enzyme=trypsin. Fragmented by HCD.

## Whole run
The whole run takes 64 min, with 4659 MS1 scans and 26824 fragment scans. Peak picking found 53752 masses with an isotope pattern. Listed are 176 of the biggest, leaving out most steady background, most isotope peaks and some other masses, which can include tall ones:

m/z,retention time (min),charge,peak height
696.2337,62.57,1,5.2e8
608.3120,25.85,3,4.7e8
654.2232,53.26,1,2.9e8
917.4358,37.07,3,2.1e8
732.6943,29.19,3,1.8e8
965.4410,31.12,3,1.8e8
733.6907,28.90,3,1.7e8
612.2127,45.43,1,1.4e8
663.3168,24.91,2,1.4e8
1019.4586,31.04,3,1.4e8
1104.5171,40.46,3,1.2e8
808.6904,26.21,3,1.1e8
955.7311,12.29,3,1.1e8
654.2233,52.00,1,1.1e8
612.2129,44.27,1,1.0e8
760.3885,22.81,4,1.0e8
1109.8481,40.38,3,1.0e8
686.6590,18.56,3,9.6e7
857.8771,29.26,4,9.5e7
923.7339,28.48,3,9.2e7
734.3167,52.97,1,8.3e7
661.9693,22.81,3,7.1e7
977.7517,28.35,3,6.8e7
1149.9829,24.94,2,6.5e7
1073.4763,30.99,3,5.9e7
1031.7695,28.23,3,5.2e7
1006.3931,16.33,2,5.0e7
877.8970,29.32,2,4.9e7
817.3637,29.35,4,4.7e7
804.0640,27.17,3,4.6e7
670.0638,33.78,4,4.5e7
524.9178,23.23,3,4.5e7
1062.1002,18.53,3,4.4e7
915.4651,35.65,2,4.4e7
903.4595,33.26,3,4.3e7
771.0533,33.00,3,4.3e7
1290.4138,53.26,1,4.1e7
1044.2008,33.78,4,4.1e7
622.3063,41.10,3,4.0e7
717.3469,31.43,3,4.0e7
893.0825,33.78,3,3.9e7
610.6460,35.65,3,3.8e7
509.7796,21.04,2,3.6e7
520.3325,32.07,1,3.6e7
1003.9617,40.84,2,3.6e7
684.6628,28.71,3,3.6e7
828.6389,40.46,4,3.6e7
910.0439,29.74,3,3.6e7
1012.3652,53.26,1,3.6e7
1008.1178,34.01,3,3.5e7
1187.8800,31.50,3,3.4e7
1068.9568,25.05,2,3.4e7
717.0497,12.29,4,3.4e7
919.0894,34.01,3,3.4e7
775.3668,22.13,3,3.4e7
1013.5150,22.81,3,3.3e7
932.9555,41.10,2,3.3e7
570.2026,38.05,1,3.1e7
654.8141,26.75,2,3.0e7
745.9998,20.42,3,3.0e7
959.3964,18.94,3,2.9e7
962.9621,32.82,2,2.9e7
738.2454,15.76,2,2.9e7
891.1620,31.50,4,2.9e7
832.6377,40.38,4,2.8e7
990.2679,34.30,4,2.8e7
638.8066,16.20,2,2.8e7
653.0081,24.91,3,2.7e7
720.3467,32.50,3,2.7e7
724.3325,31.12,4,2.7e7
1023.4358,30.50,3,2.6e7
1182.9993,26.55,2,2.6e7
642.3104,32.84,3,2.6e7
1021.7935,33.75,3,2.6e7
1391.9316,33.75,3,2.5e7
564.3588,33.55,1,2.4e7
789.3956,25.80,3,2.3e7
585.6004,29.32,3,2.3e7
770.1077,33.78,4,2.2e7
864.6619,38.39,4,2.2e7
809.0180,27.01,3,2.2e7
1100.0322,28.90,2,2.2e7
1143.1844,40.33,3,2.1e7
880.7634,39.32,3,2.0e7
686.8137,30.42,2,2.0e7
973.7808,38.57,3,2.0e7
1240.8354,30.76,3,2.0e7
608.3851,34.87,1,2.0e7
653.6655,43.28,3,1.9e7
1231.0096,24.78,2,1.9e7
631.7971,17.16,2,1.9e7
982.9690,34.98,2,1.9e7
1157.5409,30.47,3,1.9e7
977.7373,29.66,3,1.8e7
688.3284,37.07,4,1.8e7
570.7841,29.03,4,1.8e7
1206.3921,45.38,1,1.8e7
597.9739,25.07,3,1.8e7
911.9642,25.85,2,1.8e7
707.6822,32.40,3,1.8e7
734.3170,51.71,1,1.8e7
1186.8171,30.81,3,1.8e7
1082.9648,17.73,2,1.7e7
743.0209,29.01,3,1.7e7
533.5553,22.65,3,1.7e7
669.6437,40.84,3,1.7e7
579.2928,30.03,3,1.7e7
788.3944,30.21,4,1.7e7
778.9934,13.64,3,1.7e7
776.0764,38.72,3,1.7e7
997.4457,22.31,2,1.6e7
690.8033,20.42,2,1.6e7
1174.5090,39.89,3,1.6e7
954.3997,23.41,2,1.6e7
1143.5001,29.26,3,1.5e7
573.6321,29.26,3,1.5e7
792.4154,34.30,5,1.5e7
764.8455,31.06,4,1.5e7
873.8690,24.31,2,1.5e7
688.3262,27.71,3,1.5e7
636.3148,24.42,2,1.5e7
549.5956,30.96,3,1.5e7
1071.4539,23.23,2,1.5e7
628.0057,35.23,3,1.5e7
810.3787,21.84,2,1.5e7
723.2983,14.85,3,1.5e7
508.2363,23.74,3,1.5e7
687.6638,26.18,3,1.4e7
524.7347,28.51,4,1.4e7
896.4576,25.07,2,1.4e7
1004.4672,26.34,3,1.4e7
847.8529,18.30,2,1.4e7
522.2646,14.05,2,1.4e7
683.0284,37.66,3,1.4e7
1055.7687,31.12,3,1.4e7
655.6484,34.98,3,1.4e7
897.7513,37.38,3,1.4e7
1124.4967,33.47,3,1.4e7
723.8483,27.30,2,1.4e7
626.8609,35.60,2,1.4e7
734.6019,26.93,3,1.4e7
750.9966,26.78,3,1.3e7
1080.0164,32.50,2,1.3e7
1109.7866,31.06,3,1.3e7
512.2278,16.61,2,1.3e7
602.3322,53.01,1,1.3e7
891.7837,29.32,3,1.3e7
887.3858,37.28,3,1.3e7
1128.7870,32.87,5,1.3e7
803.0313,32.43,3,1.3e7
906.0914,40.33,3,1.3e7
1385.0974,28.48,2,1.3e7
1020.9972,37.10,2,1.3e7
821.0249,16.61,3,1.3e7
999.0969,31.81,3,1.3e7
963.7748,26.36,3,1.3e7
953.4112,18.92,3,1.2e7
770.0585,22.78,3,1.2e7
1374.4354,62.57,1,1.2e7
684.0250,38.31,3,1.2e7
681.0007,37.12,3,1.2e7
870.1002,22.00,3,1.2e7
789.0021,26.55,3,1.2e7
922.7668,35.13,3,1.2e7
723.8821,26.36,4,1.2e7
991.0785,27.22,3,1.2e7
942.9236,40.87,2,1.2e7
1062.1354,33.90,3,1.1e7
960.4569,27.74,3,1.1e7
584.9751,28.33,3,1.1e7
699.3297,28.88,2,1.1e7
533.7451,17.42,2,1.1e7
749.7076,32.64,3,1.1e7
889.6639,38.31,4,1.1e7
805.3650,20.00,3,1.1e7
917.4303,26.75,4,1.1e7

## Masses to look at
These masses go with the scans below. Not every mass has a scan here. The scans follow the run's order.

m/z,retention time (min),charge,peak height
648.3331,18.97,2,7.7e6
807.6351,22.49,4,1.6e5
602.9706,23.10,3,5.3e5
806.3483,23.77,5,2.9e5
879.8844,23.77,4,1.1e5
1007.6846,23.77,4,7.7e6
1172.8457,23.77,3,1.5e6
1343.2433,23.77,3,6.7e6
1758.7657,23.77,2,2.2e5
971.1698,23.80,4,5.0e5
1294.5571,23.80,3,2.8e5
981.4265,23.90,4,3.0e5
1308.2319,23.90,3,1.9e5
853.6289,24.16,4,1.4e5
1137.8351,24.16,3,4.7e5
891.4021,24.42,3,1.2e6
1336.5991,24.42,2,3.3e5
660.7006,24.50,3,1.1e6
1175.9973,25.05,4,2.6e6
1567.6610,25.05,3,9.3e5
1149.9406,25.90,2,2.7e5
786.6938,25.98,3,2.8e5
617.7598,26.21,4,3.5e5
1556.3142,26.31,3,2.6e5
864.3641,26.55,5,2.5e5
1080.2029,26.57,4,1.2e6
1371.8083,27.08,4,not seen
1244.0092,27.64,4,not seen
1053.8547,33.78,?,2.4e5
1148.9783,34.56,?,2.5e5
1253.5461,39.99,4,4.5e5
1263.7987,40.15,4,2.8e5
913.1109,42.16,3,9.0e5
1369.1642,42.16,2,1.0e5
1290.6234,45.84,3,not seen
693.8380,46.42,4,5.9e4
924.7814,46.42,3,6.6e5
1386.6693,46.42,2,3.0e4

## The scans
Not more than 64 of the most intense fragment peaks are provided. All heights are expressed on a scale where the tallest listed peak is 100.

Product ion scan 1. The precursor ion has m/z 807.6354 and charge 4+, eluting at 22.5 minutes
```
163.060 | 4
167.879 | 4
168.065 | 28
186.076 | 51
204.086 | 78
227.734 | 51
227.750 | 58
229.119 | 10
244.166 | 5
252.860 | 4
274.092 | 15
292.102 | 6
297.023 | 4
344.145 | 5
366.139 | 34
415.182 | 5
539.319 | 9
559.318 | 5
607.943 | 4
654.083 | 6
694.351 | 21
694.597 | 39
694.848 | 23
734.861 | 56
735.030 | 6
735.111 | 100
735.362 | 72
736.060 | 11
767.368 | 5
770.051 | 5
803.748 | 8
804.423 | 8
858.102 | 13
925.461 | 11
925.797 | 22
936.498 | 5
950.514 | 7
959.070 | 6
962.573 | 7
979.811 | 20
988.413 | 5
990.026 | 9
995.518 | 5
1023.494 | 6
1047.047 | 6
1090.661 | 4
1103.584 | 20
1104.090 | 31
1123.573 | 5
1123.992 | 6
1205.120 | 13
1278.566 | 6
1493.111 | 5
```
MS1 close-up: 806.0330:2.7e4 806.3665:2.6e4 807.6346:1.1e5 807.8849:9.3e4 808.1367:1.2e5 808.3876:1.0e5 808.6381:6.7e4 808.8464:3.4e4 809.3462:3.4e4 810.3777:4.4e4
Marked peaks: 244.166 y2 +PK | 539.319 y5 +PPT | 962.573 y9 | 1090.661 y10 +K | 1047.047 y19++ | 229.119 b2 +LD | 344.145 b3 +D | 415.182 b4 +A | 988.413 b9 | 168.065 HexNAc-2H2O oxonium | 186.076 HexNAc-H2O oxonium | 204.086 HexNAc oxonium | 274.092 NeuAc-H2O oxonium | 292.102 NeuAc oxonium | 366.139 HexHexNAc oxonium | 736.060 Y0+++ | 803.748 Y1+++ | 1103.584 Y0++ | 1205.120 Y1++ | 1104.090 Y0++ iso1
Best candidate: LDDALEDTDKKPTPKPPTPK and O-linked sugar of composition HexNAc2Hex2NeuAc1 (+1021.360 Da), position not fixed by the fragments
Certainty: 90%
Other possibilities: none in contention

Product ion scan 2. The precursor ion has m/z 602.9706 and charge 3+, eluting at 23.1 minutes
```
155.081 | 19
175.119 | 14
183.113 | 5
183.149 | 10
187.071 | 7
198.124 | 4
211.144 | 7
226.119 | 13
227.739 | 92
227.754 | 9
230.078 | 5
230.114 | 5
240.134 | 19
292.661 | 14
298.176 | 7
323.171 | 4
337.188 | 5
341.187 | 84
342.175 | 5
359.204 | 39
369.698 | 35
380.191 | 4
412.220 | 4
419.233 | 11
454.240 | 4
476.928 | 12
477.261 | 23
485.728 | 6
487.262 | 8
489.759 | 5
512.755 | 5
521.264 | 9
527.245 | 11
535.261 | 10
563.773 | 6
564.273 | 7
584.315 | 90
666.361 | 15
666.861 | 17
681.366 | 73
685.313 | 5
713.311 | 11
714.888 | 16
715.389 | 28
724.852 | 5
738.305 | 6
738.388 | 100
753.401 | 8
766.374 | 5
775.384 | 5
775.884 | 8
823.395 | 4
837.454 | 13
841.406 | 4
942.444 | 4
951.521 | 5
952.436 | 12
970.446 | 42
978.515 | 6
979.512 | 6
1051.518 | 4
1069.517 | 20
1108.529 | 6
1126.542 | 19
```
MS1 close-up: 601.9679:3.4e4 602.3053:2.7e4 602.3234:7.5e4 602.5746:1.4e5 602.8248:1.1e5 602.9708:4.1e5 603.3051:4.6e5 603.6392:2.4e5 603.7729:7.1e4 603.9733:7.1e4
Marked peaks: 175.119 y1 +R | 359.204 y3 +PS | 487.262 y4 +Q | 584.315 y5 +P | 292.661 y5++ | 681.366 y6 +P | 341.187 y6++ | 738.388 y7 +G | 369.698 y7++ | 837.454 y8 +V | 419.233 y8++ | 775.384 y16++ | 841.406 b9 | 970.446 b10 +E | 485.728 b10++ | 1069.517 b11 +V | 535.261 b11++ | 1126.542 b12 +G | 563.773 b12++ | 724.852 b15++ +PPQ | 342.175 y3-NH3 | 240.134 b2-H2O | 337.188 b3-H2O | 766.374 b8-H2O | 823.395 b9-H2O | 952.436 b10-H2O | 1108.529 b12-H2O | 155.081 GP internal | 183.149 PL-CO internal | 187.071 GE internal | 198.124 PQ-CO internal | 211.144 PL internal | 226.119 PQ internal | 230.078 GGD internal | 298.176 PLS internal | 323.171 PPQ internal | 380.191 GPPQ internal | 412.220 PLSGG internal | 527.245 PLSGGD internal | 564.273 b12++ iso1 | 775.884 y16++ iso1
Best candidate: EKPLSGGDGEVGPPQPSR
Certainty: 99%
Other possibilities: none in contention

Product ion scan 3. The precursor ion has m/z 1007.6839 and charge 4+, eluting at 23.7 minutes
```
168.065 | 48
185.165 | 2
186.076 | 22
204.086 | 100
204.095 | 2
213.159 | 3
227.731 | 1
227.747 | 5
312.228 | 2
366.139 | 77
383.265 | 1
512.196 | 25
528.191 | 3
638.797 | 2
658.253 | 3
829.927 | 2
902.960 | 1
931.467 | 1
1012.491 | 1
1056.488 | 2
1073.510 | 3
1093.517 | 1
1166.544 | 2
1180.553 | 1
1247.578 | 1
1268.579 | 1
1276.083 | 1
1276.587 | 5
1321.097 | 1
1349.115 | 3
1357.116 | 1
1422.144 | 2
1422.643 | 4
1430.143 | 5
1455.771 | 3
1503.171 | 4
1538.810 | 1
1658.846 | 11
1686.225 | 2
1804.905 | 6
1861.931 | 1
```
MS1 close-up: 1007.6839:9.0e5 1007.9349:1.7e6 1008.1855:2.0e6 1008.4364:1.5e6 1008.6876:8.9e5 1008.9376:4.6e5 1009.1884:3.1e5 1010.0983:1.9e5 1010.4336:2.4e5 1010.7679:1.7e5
Marked peaks: 1073.510 y10 | 213.159 b2 +VL | 312.228 b3 +V | 383.265 b4 +A | 1056.488 y10-NH3 | 185.165 a2 | 168.065 HexNAc-2H2O oxonium | 186.076 HexNAc-H2O oxonium | 204.086 HexNAc oxonium | 366.139 HexHexNAc oxonium | 512.196 HexHexNAcFuc oxonium | 528.191 Hex2HexNAc oxonium | 829.927 Y1++ | 902.960 Y1+Fuc++ | 931.467 Y2++ | 1012.491 Y3++ | 1093.517 Y4++ | 1455.771 Y0 | 1658.846 Y1 | 1804.905 Y1+Fuc | 1861.931 Y2
Best candidate: VLVAPPSEEANTTK plus an N-glycan near 2571 Da; its composition is open, taking the precursor as the M+1 isotope peak
Certainty: 90%
Other possibilities: none in contention

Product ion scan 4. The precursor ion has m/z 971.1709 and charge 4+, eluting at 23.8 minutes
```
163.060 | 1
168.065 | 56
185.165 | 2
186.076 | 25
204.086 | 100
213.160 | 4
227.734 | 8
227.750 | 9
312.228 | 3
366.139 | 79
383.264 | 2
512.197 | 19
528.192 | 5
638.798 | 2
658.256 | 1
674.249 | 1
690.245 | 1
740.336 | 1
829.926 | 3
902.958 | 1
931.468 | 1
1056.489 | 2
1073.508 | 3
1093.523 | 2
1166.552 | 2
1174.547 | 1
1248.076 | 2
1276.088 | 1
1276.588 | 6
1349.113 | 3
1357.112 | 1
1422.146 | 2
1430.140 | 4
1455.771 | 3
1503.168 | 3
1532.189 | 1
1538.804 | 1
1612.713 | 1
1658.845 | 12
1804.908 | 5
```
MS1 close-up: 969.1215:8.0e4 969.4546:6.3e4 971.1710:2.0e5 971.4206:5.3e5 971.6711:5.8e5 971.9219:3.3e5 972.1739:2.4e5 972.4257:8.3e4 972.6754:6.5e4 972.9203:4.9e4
Marked peaks: 1073.508 y10 | 213.160 b2 +VL | 312.228 b3 +V | 383.264 b4 +A | 1056.489 y10-NH3 | 185.165 a2 | 168.065 HexNAc-2H2O oxonium | 186.076 HexNAc-H2O oxonium | 204.086 HexNAc oxonium | 366.139 HexHexNAc oxonium | 512.197 HexHexNAcFuc oxonium | 528.192 Hex2HexNAc oxonium | 829.926 Y1++ | 902.958 Y1+Fuc++ | 931.468 Y2++ | 1093.523 Y4++ | 1174.547 Y5++ | 1455.771 Y0 | 1658.845 Y1 | 1804.908 Y1+Fuc
Best candidate: VLVAPPSEEANTTK carrying about 2426 Da of N-glycan of unsettled composition
Certainty: 90%
Other possibilities: none in contention

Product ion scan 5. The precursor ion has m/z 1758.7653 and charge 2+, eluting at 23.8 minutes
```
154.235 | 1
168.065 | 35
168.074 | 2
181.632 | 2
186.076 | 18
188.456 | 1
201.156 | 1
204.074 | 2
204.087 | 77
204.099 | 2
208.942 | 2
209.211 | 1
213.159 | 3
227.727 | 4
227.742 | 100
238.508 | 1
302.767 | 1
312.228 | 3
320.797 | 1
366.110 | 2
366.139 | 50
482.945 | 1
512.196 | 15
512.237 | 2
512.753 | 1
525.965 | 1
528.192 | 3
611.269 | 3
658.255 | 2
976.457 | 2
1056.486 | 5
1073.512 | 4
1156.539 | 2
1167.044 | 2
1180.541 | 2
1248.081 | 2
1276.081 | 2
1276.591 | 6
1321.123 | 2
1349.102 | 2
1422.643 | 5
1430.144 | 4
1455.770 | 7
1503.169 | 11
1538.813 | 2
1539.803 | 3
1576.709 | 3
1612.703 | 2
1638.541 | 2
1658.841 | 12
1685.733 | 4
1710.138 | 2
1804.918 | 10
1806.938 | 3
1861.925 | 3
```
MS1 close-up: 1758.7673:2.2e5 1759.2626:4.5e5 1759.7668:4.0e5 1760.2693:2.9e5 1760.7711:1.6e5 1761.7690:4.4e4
Marked peaks: 976.457 y9 | 1073.512 y10 +P | 213.159 b2 +VL | 312.228 b3 +V | 1056.486 y10-NH3 | 168.065 HexNAc-2H2O oxonium | 186.076 HexNAc-H2O oxonium | 204.087 HexNAc oxonium | 366.139 HexHexNAc oxonium | 512.196 HexHexNAcFuc oxonium | 528.192 Hex2HexNAc oxonium | 1455.770 Y0 | 1658.841 Y1 | 1804.918 Y1+Fuc | 1861.925 Y2 | 611.269 PPSEEA internal
Best candidate: VLVAPPSEEANTTK, glycosylated (about 2061 Da of glycan, composition uncertain)
Certainty: 90%
Other possibilities: none in contention

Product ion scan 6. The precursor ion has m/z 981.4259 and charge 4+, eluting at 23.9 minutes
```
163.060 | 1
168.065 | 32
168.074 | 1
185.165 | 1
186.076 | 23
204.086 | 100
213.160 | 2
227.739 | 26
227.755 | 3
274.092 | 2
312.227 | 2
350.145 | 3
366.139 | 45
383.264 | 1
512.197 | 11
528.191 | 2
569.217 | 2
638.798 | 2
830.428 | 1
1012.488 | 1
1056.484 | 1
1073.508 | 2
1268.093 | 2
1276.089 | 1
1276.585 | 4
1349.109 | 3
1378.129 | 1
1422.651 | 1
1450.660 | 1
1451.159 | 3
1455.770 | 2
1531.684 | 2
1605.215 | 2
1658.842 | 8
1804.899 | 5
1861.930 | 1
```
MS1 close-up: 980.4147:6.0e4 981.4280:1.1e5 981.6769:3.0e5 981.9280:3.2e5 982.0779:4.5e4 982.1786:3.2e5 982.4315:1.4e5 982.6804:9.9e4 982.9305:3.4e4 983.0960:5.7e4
Marked peaks: 1073.508 y10 | 213.160 b2 +VL | 312.227 b3 +V | 383.264 b4 +A | 1056.484 y10-NH3 | 185.165 a2 | 168.065 HexNAc-2H2O oxonium | 186.076 HexNAc-H2O oxonium | 204.086 HexNAc oxonium | 366.139 HexHexNAc oxonium | 512.197 HexHexNAcFuc oxonium | 528.191 Hex2HexNAc oxonium | 1012.488 Y3++ | 1455.770 Y0 | 1658.842 Y1 | 1804.899 Y1+Fuc | 1861.930 Y2
Best candidate: VLVAPPSEEANTTK plus an N-glycan near 2467 Da; its composition is open
Certainty: 90%
Other possibilities: none in contention

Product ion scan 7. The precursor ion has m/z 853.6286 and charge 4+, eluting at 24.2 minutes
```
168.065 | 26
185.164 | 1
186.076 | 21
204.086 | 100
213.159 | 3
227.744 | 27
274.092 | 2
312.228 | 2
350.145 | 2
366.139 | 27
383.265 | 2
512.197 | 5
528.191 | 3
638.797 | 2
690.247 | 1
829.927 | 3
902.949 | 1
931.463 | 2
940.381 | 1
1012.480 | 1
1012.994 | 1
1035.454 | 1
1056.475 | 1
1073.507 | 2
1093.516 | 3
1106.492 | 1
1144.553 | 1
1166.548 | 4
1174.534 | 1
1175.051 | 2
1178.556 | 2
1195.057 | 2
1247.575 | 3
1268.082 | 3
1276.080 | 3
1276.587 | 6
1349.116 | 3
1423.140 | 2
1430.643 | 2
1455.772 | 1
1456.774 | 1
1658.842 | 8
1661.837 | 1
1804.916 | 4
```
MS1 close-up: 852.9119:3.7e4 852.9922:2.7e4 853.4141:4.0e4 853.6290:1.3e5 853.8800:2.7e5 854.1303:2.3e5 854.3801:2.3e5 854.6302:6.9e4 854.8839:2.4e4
Marked peaks: 1073.507 y10 | 1144.553 y11 +A | 213.159 b2 +VL | 312.228 b3 +V | 383.265 b4 +A | 1056.475 y10-NH3 | 185.164 a2 | 168.065 HexNAc-2H2O oxonium | 186.076 HexNAc-H2O oxonium | 204.086 HexNAc oxonium | 366.139 HexHexNAc oxonium | 512.197 HexHexNAcFuc oxonium | 528.191 Hex2HexNAc oxonium | 829.927 Y1++ | 902.949 Y1+Fuc++ | 931.463 Y2++ | 1093.516 Y4++ | 1455.772 Y0 | 1658.842 Y1 | 1804.916 Y1+Fuc | 1456.774 Y0 iso1
Best candidate: VLVAPPSEEANTTK plus an N-glycan near 1956 Da; its composition is open
Certainty: 90%
Other possibilities: none in contention

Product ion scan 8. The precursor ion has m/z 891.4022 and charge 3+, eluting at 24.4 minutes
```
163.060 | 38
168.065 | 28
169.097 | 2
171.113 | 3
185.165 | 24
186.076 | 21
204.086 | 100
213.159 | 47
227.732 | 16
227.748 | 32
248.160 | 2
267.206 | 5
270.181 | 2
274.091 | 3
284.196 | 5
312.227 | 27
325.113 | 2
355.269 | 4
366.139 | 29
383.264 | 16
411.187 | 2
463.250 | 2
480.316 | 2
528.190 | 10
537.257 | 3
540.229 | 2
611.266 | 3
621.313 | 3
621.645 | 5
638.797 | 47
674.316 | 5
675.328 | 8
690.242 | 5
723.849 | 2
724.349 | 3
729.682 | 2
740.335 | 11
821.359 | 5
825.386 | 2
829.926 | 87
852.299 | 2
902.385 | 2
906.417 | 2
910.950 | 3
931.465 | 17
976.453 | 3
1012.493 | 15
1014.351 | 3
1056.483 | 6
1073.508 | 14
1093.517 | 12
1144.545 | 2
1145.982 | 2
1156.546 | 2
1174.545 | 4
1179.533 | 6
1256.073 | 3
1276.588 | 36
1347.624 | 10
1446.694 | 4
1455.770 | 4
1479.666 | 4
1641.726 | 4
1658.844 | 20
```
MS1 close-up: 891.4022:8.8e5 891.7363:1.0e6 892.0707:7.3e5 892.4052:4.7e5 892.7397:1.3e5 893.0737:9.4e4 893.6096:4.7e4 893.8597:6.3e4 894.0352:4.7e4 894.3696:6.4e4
Marked peaks: 248.160 y2 +TK | 463.250 y4 +NT | 976.453 y9 | 1073.508 y10 +P | 537.257 y10++ | 1144.545 y11 +A | 213.159 b2 +VL | 312.227 b3 +V | 383.264 b4 +A | 480.316 b5 +P | 1056.483 y10-NH3 | 185.165 a2 | 355.269 a4 | 168.065 HexNAc-2H2O oxonium | 186.076 HexNAc-H2O oxonium | 204.086 HexNAc oxonium | 366.139 HexHexNAc oxonium | 528.190 Hex2HexNAc oxonium | 621.313 Y2+++ | 675.328 Y3+++ | 829.926 Y1++ | 931.465 Y2++ | 1012.493 Y3++ | 1093.517 Y4++ | 1174.545 Y5++ | 1455.770 Y0 | 1658.844 Y1 | 169.097 AP internal | 171.113 VA internal | 284.196 LVA internal | 411.187 PPSE internal | 540.229 PPSEE internal | 611.266 PPSEEA internal | 621.645 Y2+++ iso1
Best candidate: VLVAPPSEEAN(+1216.42)TTK
Certainty: 90%
Other possibilities: none in contention

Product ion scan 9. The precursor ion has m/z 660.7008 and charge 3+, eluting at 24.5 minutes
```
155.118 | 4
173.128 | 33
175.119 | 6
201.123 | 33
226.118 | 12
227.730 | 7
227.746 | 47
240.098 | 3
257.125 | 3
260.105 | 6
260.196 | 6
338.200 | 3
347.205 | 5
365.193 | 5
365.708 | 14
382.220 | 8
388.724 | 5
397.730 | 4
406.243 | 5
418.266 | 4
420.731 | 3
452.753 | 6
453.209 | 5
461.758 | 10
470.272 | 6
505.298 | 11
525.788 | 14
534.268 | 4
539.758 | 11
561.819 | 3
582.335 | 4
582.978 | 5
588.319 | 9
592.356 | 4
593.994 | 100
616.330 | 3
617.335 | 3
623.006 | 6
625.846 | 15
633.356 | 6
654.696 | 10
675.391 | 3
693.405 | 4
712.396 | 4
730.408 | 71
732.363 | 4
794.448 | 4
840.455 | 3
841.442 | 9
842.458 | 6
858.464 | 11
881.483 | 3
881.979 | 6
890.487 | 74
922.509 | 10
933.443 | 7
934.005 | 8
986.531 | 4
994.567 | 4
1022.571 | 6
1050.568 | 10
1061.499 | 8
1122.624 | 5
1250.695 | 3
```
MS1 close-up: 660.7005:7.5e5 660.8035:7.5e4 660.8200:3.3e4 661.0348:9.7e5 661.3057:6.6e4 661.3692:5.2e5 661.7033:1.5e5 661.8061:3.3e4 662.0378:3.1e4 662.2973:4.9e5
Marked peaks: 260.196 y2 +LK | 418.266 y4 +GT | 505.298 y5 +S | 633.356 y6 +Q | 730.408 y7 +P | 365.708 y7++ | 858.464 y8 +Q | 986.531 y9 +Q | 890.487 y16++ | 593.994 y16+++ | 934.005 y17++ +S | 623.006 y17+++ | 201.123 b2 +LS | 582.335 b5 +PQR | 994.567 b9 | 1122.624 b10 +Q | 561.819 b10++ | 1250.695 b11 +Q | 625.846 b11++ | 616.330 y6-NH3 | 712.396 y7-H2O | 840.455 y8-H2O | 841.442 y8-NH3 | 420.731 y8-H2O++ | 881.483 y16-H2O++ | 881.979 y16-NH3++ | 617.335 b11-NH3++ | 173.128 a2 | 654.696 prec-H2O+++ | 226.118 PQ internal | 257.125 QQ internal | 382.220 PQR internal | 592.356 PQRPL internal | 693.405 PQRPLT internal
Best candidate: LSPQRPLTTQQPQSGTLK
Certainty: 99%
Other possibilities: none in contention

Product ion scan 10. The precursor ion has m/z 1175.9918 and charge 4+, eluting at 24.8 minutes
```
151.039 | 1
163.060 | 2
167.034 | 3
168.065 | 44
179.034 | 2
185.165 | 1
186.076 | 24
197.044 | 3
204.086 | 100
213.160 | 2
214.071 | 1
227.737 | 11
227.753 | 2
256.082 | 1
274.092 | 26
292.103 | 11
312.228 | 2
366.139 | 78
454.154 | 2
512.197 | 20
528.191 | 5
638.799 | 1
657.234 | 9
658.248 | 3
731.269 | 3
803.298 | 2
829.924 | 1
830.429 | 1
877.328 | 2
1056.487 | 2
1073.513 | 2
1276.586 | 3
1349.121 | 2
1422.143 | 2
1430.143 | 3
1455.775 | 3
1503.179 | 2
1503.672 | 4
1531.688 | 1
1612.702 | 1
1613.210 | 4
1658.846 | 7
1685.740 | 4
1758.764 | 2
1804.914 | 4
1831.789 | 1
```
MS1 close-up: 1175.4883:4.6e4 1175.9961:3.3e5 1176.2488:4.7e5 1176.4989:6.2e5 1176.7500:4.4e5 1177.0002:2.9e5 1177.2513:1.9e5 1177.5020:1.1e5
Marked peaks: 1073.513 y10 | 213.160 b2 +VL | 312.228 b3 +V | 1056.487 y10-NH3 | 185.165 a2 | 168.065 HexNAc-2H2O oxonium | 186.076 HexNAc-H2O oxonium | 204.086 HexNAc oxonium | 274.092 NeuAc-H2O oxonium | 292.103 NeuAc oxonium | 366.139 HexHexNAc oxonium | 512.197 HexHexNAcFuc oxonium | 528.191 Hex2HexNAc oxonium | 657.234 HexHexNAcNeuAc oxonium | 829.924 Y1++ | 1455.775 Y0 | 1658.846 Y1 | 1804.914 Y1+Fuc | 830.429 Y1++ iso1
Best candidate: VLVAPPSEEAN(+3243.15)TTK via the M+2 peak
Certainty: 90%
Other possibilities: none in contention

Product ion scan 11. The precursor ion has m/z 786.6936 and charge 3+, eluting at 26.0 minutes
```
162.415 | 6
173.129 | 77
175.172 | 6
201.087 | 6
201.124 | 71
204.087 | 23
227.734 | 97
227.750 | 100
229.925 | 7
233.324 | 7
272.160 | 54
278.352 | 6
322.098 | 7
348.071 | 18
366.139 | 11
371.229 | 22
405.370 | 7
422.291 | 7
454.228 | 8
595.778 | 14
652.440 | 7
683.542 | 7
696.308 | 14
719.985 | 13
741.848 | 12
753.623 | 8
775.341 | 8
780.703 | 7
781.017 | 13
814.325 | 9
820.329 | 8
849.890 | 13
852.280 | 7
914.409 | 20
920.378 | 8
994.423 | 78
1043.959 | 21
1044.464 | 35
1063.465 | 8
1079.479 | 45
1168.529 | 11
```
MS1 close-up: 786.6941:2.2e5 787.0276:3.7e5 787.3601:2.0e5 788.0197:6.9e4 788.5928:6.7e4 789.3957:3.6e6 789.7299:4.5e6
Marked peaks: 1168.529 y11 | 741.848 y14++ +SAR | 849.890 y16++ +ES | 914.409 y17++ +E | 994.423 y18++ +C(+57.02) | 1043.959 y19++ +V | 696.308 y19+++ | 1079.479 y20++ +A | 719.985 y20+++ | 201.124 b2 +SL | 272.160 b3 +A | 371.229 b4 +V | 595.778 b11++ | 1063.465 b20++ | 173.129 a2 | 781.017 prec-NH3+++ | 1044.464 y19++ iso1
Best candidate: SLAVC(+57.02)EESSARPGGESHQDQTL
Certainty: 90%
Other possibilities: none in contention

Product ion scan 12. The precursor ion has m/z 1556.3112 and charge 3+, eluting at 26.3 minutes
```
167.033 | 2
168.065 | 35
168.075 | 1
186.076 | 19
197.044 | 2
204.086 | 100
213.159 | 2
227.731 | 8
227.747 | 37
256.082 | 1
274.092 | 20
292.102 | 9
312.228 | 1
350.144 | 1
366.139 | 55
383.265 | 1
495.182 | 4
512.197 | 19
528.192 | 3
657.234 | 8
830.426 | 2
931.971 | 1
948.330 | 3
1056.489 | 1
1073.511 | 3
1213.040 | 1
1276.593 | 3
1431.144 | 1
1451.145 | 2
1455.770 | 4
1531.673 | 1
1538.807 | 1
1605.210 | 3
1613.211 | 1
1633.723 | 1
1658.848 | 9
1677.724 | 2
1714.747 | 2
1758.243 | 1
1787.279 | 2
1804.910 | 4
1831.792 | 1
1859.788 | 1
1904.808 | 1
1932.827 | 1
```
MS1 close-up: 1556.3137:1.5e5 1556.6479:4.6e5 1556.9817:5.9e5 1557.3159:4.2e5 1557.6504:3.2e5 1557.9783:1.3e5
Marked peaks: 1073.511 y10 | 213.159 b2 +VL | 312.228 b3 +V | 383.265 b4 +A | 1056.489 y10-NH3 | 168.065 HexNAc-2H2O oxonium | 186.076 HexNAc-H2O oxonium | 204.086 HexNAc oxonium | 274.092 NeuAc-H2O oxonium | 292.102 NeuAc oxonium | 366.139 HexHexNAc oxonium | 512.197 HexHexNAcFuc oxonium | 528.192 Hex2HexNAc oxonium | 657.234 HexHexNAcNeuAc oxonium | 1455.770 Y0 | 1658.848 Y1 | 1804.910 Y1+Fuc
Best candidate: VLVAPPSEEAN(+3210.14)TTK via the M+1 peak
Certainty: 90%
Other possibilities: none in contention

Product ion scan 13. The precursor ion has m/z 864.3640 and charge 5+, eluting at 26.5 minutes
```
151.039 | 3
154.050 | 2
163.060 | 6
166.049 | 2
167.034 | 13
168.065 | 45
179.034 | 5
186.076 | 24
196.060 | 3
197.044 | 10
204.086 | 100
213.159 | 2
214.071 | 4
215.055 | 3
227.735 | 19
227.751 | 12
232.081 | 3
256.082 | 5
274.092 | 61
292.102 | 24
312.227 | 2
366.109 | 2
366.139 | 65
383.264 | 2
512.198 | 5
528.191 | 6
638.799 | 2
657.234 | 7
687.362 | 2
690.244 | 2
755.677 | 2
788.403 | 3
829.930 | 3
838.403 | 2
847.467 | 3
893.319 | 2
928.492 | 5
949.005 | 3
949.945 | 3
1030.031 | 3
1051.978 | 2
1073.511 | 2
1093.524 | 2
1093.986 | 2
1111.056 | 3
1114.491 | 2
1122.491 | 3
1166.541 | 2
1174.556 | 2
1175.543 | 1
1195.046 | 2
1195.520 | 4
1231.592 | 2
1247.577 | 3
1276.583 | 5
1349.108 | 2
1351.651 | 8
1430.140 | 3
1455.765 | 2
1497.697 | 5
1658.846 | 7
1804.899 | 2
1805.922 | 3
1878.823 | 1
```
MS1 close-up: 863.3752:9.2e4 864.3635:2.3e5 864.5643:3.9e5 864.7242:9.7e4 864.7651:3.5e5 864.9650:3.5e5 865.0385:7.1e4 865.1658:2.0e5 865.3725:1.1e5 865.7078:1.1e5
Marked peaks: 1073.511 y10 | 213.159 b2 +VL | 312.227 b3 +V | 383.264 b4 +A | 168.065 HexNAc-2H2O oxonium | 186.076 HexNAc-H2O oxonium | 204.086 HexNAc oxonium | 274.092 NeuAc-H2O oxonium | 292.102 NeuAc oxonium | 366.139 HexHexNAc oxonium | 512.198 HexHexNAcFuc oxonium | 528.191 Hex2HexNAc oxonium | 657.234 HexHexNAcNeuAc oxonium | 829.930 Y1++ | 1093.524 Y4++ | 1174.556 Y5++ | 1455.765 Y0 | 1658.846 Y1 | 1804.899 Y1+Fuc
Best candidate: VLVAPPSEEANTTK carrying about 2862 Da of N-glycan of unsettled composition
Certainty: 90%
Other possibilities: none in contention

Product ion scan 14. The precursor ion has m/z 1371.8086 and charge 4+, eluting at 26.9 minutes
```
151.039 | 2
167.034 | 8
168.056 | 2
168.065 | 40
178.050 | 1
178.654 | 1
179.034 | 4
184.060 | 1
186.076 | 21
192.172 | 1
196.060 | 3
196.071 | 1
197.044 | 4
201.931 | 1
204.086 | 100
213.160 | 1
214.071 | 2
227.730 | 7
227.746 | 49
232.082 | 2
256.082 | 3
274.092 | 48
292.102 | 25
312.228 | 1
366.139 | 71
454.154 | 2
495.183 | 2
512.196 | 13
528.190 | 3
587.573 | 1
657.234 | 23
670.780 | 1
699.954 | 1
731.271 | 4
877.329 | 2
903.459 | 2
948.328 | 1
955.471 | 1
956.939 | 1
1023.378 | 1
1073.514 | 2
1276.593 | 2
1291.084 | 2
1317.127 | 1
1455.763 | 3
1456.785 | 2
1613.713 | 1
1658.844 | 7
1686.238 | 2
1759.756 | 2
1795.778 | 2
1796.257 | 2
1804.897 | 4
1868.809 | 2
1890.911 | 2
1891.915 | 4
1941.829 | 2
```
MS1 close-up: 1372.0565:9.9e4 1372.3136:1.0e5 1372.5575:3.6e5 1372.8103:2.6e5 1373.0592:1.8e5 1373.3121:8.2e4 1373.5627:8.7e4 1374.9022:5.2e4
Marked peaks: 1073.514 y10 | 213.160 b2 +VL | 312.228 b3 +V | 168.065 HexNAc-2H2O oxonium | 186.076 HexNAc-H2O oxonium | 204.086 HexNAc oxonium | 274.092 NeuAc-H2O oxonium | 292.102 NeuAc oxonium | 366.139 HexHexNAc oxonium | 512.196 HexHexNAcFuc oxonium | 528.190 Hex2HexNAc oxonium | 657.234 HexHexNAcNeuAc oxonium | 1455.763 Y0 | 1658.844 Y1 | 1804.897 Y1+Fuc
Best candidate: VLVAPPSEEANTTK carrying about 4028 Da of N-glycan of unsettled composition
Certainty: 90%
Other possibilities: none in contention

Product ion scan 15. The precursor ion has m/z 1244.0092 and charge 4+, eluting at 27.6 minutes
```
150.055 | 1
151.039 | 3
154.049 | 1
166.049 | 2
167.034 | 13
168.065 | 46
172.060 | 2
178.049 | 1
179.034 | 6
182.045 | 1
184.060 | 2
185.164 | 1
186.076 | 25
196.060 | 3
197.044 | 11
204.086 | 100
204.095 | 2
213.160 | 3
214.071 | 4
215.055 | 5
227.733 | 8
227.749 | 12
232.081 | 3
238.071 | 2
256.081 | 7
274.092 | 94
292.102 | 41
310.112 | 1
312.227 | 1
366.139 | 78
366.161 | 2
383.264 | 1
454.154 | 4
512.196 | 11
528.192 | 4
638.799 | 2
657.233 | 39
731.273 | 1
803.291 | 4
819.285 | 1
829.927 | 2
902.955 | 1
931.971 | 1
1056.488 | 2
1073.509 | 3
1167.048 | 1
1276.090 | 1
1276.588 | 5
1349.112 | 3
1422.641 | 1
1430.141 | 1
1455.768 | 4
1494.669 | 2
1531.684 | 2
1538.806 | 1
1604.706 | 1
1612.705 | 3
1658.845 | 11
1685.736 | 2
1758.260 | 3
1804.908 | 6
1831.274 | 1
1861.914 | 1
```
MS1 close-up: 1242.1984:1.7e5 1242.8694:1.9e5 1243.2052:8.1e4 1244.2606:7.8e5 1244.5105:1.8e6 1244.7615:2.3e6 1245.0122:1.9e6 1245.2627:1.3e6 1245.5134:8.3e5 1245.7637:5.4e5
Marked peaks: 1073.509 y10 | 213.160 b2 +VL | 312.227 b3 +V | 383.264 b4 +A | 1056.488 y10-NH3 | 185.164 a2 | 168.065 HexNAc-2H2O oxonium | 186.076 HexNAc-H2O oxonium | 204.086 HexNAc oxonium | 274.092 NeuAc-H2O oxonium | 292.102 NeuAc oxonium | 366.139 HexHexNAc oxonium | 528.192 Hex2HexNAc oxonium | 657.233 HexHexNAcNeuAc oxonium | 829.927 Y1++ | 1455.768 Y0 | 1658.845 Y1 | 1861.914 Y2
Best candidate: VLVAPPSEEANTTK with an N-glycan of about 3517 Da, composition not settled
Certainty: 90%
Other possibilities: none in contention

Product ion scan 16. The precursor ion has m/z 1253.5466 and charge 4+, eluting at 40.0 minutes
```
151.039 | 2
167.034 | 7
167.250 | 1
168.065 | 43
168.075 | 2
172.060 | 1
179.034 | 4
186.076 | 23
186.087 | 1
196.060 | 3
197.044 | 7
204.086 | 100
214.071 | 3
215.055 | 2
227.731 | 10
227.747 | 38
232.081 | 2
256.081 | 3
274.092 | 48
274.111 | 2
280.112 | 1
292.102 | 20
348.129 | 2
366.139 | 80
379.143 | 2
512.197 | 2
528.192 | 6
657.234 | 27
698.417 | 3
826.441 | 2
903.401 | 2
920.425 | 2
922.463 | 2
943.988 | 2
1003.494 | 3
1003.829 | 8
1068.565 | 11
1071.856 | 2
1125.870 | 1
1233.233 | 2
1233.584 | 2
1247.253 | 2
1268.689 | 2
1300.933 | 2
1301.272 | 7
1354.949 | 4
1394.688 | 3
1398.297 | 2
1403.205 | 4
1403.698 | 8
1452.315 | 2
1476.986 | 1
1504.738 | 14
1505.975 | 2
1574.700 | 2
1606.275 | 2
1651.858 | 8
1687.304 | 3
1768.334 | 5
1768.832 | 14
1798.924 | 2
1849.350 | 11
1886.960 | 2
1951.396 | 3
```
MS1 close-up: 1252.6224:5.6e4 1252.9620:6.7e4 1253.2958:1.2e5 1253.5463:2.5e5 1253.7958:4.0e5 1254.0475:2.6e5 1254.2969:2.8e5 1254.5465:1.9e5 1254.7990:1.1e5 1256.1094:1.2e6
Marked peaks: 698.417 y6 | 1068.565 y10 | 1268.689 y12 +SL | 1651.858 y16 | 826.441 y16++ | 1798.924 y17 +F | 379.143 b3 +C(+57.02)FA | 920.425 b8 | 903.401 b8-NH3 | 280.112 a2 | 168.065 HexNAc-2H2O oxonium | 186.076 HexNAc-H2O oxonium | 204.086 HexNAc oxonium | 274.092 NeuAc-H2O oxonium | 292.102 NeuAc oxonium | 366.139 HexHexNAc oxonium | 512.197 HexHexNAcFuc oxonium | 528.192 Hex2HexNAc oxonium | 657.234 HexHexNAcNeuAc oxonium | 1003.494 Y1+++ | 1233.233 Y5+++ | 1403.205 Y0++ | 1504.738 Y1++ | 1606.275 Y2++ | 1687.304 Y3++ | 1768.334 Y4++ | 1849.350 Y5++ | 186.087 AN internal | 1003.829 Y1+++ iso1 | 1403.698 Y0++ iso1 | 1768.832 Y4++ iso1
Best candidate: C(+57.02)FANTVNLSFPSAQSLPASDTHLTVK, glycosylated (about 2206 Da of glycan, composition uncertain)
Certainty: 90%
Other possibilities: none in contention

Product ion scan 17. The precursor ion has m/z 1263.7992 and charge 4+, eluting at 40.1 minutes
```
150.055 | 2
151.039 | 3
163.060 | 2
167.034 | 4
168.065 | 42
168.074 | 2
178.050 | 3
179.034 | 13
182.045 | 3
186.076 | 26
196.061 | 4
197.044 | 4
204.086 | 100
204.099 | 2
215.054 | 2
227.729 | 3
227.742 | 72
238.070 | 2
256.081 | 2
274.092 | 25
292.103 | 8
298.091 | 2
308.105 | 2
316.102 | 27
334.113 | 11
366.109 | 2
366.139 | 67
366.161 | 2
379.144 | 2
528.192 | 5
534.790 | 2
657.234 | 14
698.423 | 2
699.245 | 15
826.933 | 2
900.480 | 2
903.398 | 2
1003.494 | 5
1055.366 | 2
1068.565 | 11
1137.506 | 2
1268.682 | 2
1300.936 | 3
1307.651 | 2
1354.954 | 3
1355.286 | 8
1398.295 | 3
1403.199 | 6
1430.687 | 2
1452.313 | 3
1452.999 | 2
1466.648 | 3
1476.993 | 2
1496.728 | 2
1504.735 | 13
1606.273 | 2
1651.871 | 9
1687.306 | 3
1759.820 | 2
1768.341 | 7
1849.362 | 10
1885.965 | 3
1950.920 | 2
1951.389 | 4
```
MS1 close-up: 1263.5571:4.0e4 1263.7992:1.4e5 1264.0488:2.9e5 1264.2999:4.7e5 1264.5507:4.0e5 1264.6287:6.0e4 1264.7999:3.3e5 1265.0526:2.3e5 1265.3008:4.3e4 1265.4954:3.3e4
Marked peaks: 698.423 y6 | 900.480 y8 +SD | 1068.565 y10 +PA | 534.790 y10++ | 1268.682 y12 +SL | 1651.871 y16 | 1885.965 y18 +SF | 308.105 b2 +C(+57.02)F | 379.144 b3 +A | 903.398 b8-NH3 | 1137.506 b10-NH3 | 168.065 HexNAc-2H2O oxonium | 186.076 HexNAc-H2O oxonium | 204.086 HexNAc oxonium | 274.092 NeuAc-H2O oxonium | 292.103 NeuAc oxonium | 366.139 HexHexNAc oxonium | 528.192 Hex2HexNAc oxonium | 657.234 HexHexNAcNeuAc oxonium | 1003.494 Y1+++ | 1403.199 Y0++ | 1504.735 Y1++ | 1606.273 Y2++ | 1687.306 Y3++ | 1768.341 Y4++ | 1849.362 Y5++
Best candidate: C(+57.02)FANTVN(+2245.80)LSFPSAQSLPASDTHLTVK via the M+1 peak
Certainty: 90%
Other possibilities: none in contention

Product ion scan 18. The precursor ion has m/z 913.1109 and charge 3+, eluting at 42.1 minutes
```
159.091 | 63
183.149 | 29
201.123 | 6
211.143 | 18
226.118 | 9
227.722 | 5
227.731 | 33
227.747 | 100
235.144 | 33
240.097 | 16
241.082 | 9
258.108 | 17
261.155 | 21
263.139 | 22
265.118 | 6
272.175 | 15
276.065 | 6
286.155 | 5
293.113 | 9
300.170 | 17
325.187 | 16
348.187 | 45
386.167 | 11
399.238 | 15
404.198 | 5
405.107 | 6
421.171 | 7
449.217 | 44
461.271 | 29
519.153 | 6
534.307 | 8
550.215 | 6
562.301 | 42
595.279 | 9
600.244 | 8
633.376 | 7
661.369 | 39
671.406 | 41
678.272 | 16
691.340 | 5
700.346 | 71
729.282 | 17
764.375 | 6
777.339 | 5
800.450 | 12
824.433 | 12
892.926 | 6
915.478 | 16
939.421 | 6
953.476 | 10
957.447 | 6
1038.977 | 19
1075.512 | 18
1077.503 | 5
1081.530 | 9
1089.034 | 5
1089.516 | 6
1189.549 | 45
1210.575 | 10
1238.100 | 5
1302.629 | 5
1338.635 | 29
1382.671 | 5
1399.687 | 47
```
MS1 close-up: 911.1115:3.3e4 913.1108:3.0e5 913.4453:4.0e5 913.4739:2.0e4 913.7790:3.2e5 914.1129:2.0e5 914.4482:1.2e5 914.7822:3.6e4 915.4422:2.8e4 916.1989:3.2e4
Marked peaks: 261.155 y2 +NK | 348.187 y3 +S | 461.271 y4 +L | 671.406 y6 +PI | 800.450 y7 +E | 915.478 y8 +D | 1075.512 y9 +C(+57.02) | 1189.549 y10 +N | 595.279 y10++ | 1302.629 y11 +L | 1399.687 y12 +P | 700.346 y12++ | 764.375 y13++ +Q | 892.926 y15++ +QE | 957.447 y16++ +E | 1038.977 y17++ +Y | 1238.100 y20++ +WLV | 263.139 b2 +YV | 449.217 b3 +W | 562.301 b4 +L | 661.369 b5 +V | 824.433 b6 +Y | 953.476 b7 +E | 1081.530 b8 +Q | 1210.575 b9 +E | 1338.635 b10 +Q | 1382.671 y12-NH3 | 691.340 y12-H2O++ | 235.144 a2 | 534.307 a4 | 633.376 a5 | 183.149 PL-CO internal | 201.123 LS internal | 211.143 PL internal | 226.118 QP internal | 240.097 EQ-H2O internal | 258.108 EQ internal | 265.118 YE-CO internal | 272.175 WL-CO internal | 276.065 C(+57.02)D internal | 286.155 VW internal | 293.113 YE internal | 300.170 WL internal | 325.187 PLN internal | 386.167 QEQ internal | 399.238 VWL internal | 405.107 C(+57.02)DE internal | 421.171 YEQ internal | 519.153 NC(+57.02)DE internal | 550.215 YEQE internal | 600.244 PLNC(+57.02)D internal | 729.282 PLNC(+57.02)DE internal | 159.091 imm. W
Best candidate: YVWLVYEQEQPLNC(+57.02)DEPILSNK
Certainty: 99%
Other possibilities: none in contention

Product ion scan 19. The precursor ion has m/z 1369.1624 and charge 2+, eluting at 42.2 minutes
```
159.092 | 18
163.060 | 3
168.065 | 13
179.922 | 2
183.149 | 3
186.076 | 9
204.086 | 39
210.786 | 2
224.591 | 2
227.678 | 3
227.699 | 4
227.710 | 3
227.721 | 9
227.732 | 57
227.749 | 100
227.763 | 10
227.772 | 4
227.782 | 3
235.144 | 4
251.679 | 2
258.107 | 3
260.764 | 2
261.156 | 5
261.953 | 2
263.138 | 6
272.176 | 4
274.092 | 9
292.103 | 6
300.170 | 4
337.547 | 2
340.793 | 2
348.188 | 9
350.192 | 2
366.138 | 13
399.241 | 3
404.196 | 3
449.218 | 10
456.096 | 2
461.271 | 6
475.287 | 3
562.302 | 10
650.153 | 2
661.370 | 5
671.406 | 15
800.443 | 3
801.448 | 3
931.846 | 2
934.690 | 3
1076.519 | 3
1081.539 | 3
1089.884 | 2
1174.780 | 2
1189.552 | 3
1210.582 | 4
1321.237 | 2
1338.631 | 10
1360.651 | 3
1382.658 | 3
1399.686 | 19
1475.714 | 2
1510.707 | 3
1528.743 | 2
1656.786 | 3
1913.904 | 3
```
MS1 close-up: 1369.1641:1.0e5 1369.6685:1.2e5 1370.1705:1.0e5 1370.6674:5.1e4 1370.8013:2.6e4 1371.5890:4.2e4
Same neutral mass as scan 18, at another charge and at about the same time. Shared peaks include that scan's b10, y2, y3, y4, y6, y7, y10 and y12.
Marked peaks: 261.156 y2 +NK | 348.188 y3 +S | 461.271 y4 +L | 671.406 y6 +PI | 800.443 y7 +E | 1189.552 y10 +NC(+57.02)D | 1399.686 y12 +PL | 1656.786 y14 +EQ | 1913.904 y16 +EQ | 263.138 b2 +YV | 449.218 b3 +W | 562.302 b4 +L | 661.370 b5 +V | 1081.539 b8 +YEQ | 1210.582 b9 +E | 1338.631 b10 +Q | 1382.658 y12-NH3 | 1510.707 y13-NH3 | 235.144 a2 | 1360.651 prec-NH3++ | 399.241 VWL internal | 159.092 imm. W | 801.448 y7 iso1
Best candidate: YVWLVYEQEQPLNC(+57.02)DEPILSNK
Certainty: 99%
Other possibilities: none in contention

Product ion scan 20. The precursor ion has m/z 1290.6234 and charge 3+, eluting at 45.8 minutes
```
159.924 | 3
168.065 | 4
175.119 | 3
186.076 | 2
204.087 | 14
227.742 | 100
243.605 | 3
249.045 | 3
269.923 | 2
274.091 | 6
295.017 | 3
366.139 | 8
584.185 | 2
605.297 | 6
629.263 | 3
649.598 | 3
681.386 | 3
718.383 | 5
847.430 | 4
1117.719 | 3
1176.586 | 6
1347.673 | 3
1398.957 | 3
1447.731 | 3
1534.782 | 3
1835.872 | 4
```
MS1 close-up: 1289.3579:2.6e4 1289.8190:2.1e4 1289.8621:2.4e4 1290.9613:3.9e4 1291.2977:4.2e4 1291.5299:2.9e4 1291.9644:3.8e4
Marked peaks: 175.119 y1 +R | 605.297 y5 | 718.383 y6 +I | 847.430 y7 +E | 1176.586 y10 +SEL | 1447.731 y13 +TGL | 1534.782 y14 +S | 681.386 b6 | 1835.872 b20
Best candidate: DPLELLEGGGQGAGGAQADVGSQDLSTGLSELEINTSQR
Certainty: 60%
Other possibilities: none in contention

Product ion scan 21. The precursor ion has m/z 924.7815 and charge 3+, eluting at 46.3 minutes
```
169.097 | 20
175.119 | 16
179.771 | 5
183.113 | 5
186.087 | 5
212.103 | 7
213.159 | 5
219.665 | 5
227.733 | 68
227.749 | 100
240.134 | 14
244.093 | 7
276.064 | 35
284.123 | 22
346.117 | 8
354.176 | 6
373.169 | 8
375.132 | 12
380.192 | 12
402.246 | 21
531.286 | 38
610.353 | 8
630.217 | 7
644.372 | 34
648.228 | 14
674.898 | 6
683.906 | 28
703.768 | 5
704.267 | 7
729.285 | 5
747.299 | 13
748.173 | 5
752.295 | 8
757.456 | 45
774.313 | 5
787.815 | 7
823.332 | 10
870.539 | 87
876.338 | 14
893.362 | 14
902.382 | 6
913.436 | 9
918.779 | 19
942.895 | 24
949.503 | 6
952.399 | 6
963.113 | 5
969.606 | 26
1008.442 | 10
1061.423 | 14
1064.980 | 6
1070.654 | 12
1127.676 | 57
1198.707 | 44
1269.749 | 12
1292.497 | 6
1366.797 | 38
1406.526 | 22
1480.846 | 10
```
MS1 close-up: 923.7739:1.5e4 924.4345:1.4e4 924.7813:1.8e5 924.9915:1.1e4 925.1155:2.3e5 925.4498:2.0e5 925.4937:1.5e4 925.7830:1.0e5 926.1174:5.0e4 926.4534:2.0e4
Marked peaks: 175.119 y1 +R | 402.246 y3 +NL | 531.286 y4 +E | 644.372 y5 +L | 757.456 y6 +L | 870.539 y7 +I | 969.606 y8 +V | 1070.654 y9 +T | 1127.676 y10 +G | 1198.707 y11 +A | 1269.749 y12 +A | 1366.797 y13 +P | 683.906 y13++ | 1480.846 y14 +N | 276.064 b2 +DC(+57.02) | 375.132 b3 +V | 648.228 b6 +GSE | 747.299 b7 +V | 876.338 b8 +E | 1061.423 b10 +NA | 1292.497 b12 +C(+57.02)A | 1406.526 b13 +N | 674.898 y13-H2O++ | 630.217 b6-H2O | 729.285 b7-H2O | 918.779 prec-H2O+++ | 169.097 PA internal | 186.087 NA internal | 212.103 NP internal | 213.159 VI internal | 240.134 PAA internal | 244.093 EN internal | 346.117 NAC(+57.02) internal | 354.176 ANPA internal | 373.169 VGSE internal
Best candidate: DC(+57.02)VGSEVENAC(+57.02)ANPAAGTVILLENLR
Certainty: 99%
Other possibilities: none in contention

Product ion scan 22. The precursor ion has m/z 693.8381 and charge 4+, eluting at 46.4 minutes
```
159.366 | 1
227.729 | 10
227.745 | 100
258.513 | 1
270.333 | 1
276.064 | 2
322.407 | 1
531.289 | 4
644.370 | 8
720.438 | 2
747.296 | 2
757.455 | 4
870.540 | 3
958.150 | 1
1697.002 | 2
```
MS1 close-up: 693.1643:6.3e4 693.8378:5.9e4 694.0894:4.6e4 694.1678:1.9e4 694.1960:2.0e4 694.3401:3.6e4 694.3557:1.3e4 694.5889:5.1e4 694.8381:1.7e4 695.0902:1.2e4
The same neutral mass as scan 21, at another charge and at about the same time. The peaks in common include scan 21's b2, b7, y4, y5, y6 and y7.
Marked peaks: 531.289 y4 | 644.370 y5 +L | 757.455 y6 +L | 870.540 y7 +I | 276.064 b2 +DC(+57.02) | 747.296 b7
Best candidate: DC(+57.02)VGSEVENAC(+57.02)ANPAAGTVILLENLR
Certainty: 60%
Other possibilities: none in contention

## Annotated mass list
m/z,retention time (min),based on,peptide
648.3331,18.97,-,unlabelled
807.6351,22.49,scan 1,"LDDALEDTDKKPTPKPPTPK plus O-linked sugar of composition HexNAc2Hex2NeuAc1 (+1021.360 Da), site not determined"
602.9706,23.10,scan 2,EKPLSGGDGEVGPPQPSR
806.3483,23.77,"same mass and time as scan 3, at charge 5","VLVAPPSEEANTTK carrying about 2571 Da of N-glycan of unsettled composition, taking the precursor as the M+1 isotope peak"
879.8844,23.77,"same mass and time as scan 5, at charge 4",VLVAPPSEEANTTK plus an N-glycan near 2061 Da; its composition is open
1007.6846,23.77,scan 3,"VLVAPPSEEANTTK with an N-glycan of about 2571 Da, composition not settled, taking the precursor as the M+1 isotope peak"
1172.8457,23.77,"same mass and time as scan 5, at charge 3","VLVAPPSEEANTTK with an N-glycan of about 2061 Da, composition not settled"
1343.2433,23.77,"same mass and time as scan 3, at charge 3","VLVAPPSEEANTTK carrying about 2571 Da of N-glycan of unsettled composition, taking the precursor as the M+1 isotope peak"
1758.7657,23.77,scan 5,VLVAPPSEEANTTK plus an N-glycan near 2061 Da; its composition is open
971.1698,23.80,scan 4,VLVAPPSEEANTTK carrying about 2426 Da of N-glycan of unsettled composition
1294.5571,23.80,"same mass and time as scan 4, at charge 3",VLVAPPSEEANTTK plus an N-glycan near 2426 Da; its composition is open
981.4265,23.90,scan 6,VLVAPPSEEANTTK carrying about 2467 Da of N-glycan of unsettled composition
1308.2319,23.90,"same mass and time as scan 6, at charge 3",VLVAPPSEEANTTK plus an N-glycan near 2467 Da; its composition is open
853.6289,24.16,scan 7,"VLVAPPSEEANTTK with an N-glycan of about 1956 Da, composition not settled"
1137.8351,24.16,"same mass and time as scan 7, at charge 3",VLVAPPSEEANTTK plus an N-glycan near 1956 Da; its composition is open
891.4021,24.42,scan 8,VLVAPPSEEAN(+1216.42)TTK
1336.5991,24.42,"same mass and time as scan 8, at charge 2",VLVAPPSEEAN(+1216.42)TTK
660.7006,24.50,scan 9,LSPQRPLTTQQPQSGTLK
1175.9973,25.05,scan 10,VLVAPPSEEAN(+3243.15)TTK via the M+2 peak
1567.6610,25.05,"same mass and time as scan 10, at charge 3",VLVAPPSEEAN(+3243.15)TTK via the M+2 peak
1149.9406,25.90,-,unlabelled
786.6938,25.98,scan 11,SLAVC(+57.02)EESSARPGGESHQDQTL
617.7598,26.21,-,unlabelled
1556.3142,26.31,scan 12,VLVAPPSEEAN(+3210.14)TTK via the M+1 peak
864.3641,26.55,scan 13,VLVAPPSEEANTTK plus an N-glycan near 2862 Da; its composition is open
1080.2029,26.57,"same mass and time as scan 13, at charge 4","VLVAPPSEEANTTK, glycosylated (about 2862 Da of glycan, composition uncertain)"
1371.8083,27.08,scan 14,"VLVAPPSEEANTTK, glycosylated (about 4028 Da of glycan, composition uncertain)"
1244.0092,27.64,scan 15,VLVAPPSEEANTTK plus an N-glycan near 3517 Da; its composition is open
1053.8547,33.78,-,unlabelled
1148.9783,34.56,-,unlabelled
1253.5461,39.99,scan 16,C(+57.02)FANTVNLSFPSAQSLPASDTHLTVK plus an N-glycan near 2206 Da; its composition is open
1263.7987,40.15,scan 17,C(+57.02)FANTVN(+2245.80)LSFPSAQSLPASDTHLTVK via the M+1 peak
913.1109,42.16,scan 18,YVWLVYEQEQPLNC(+57.02)DEPILSNK
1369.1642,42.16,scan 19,YVWLVYEQEQPLNC(+57.02)DEPILSNK
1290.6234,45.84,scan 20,DPLELLEGGGQGAGGAQADVGSQDLSTGLSELEINTSQR (uncertain)
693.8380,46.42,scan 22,DC(+57.02)VGSEVENAC(+57.02)ANPAAGTVILLENLR (uncertain)
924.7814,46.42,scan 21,DC(+57.02)VGSEVENAC(+57.02)ANPAAGTVILLENLR
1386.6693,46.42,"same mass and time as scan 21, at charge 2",DC(+57.02)VGSEVENAC(+57.02)ANPAAGTVILLENLR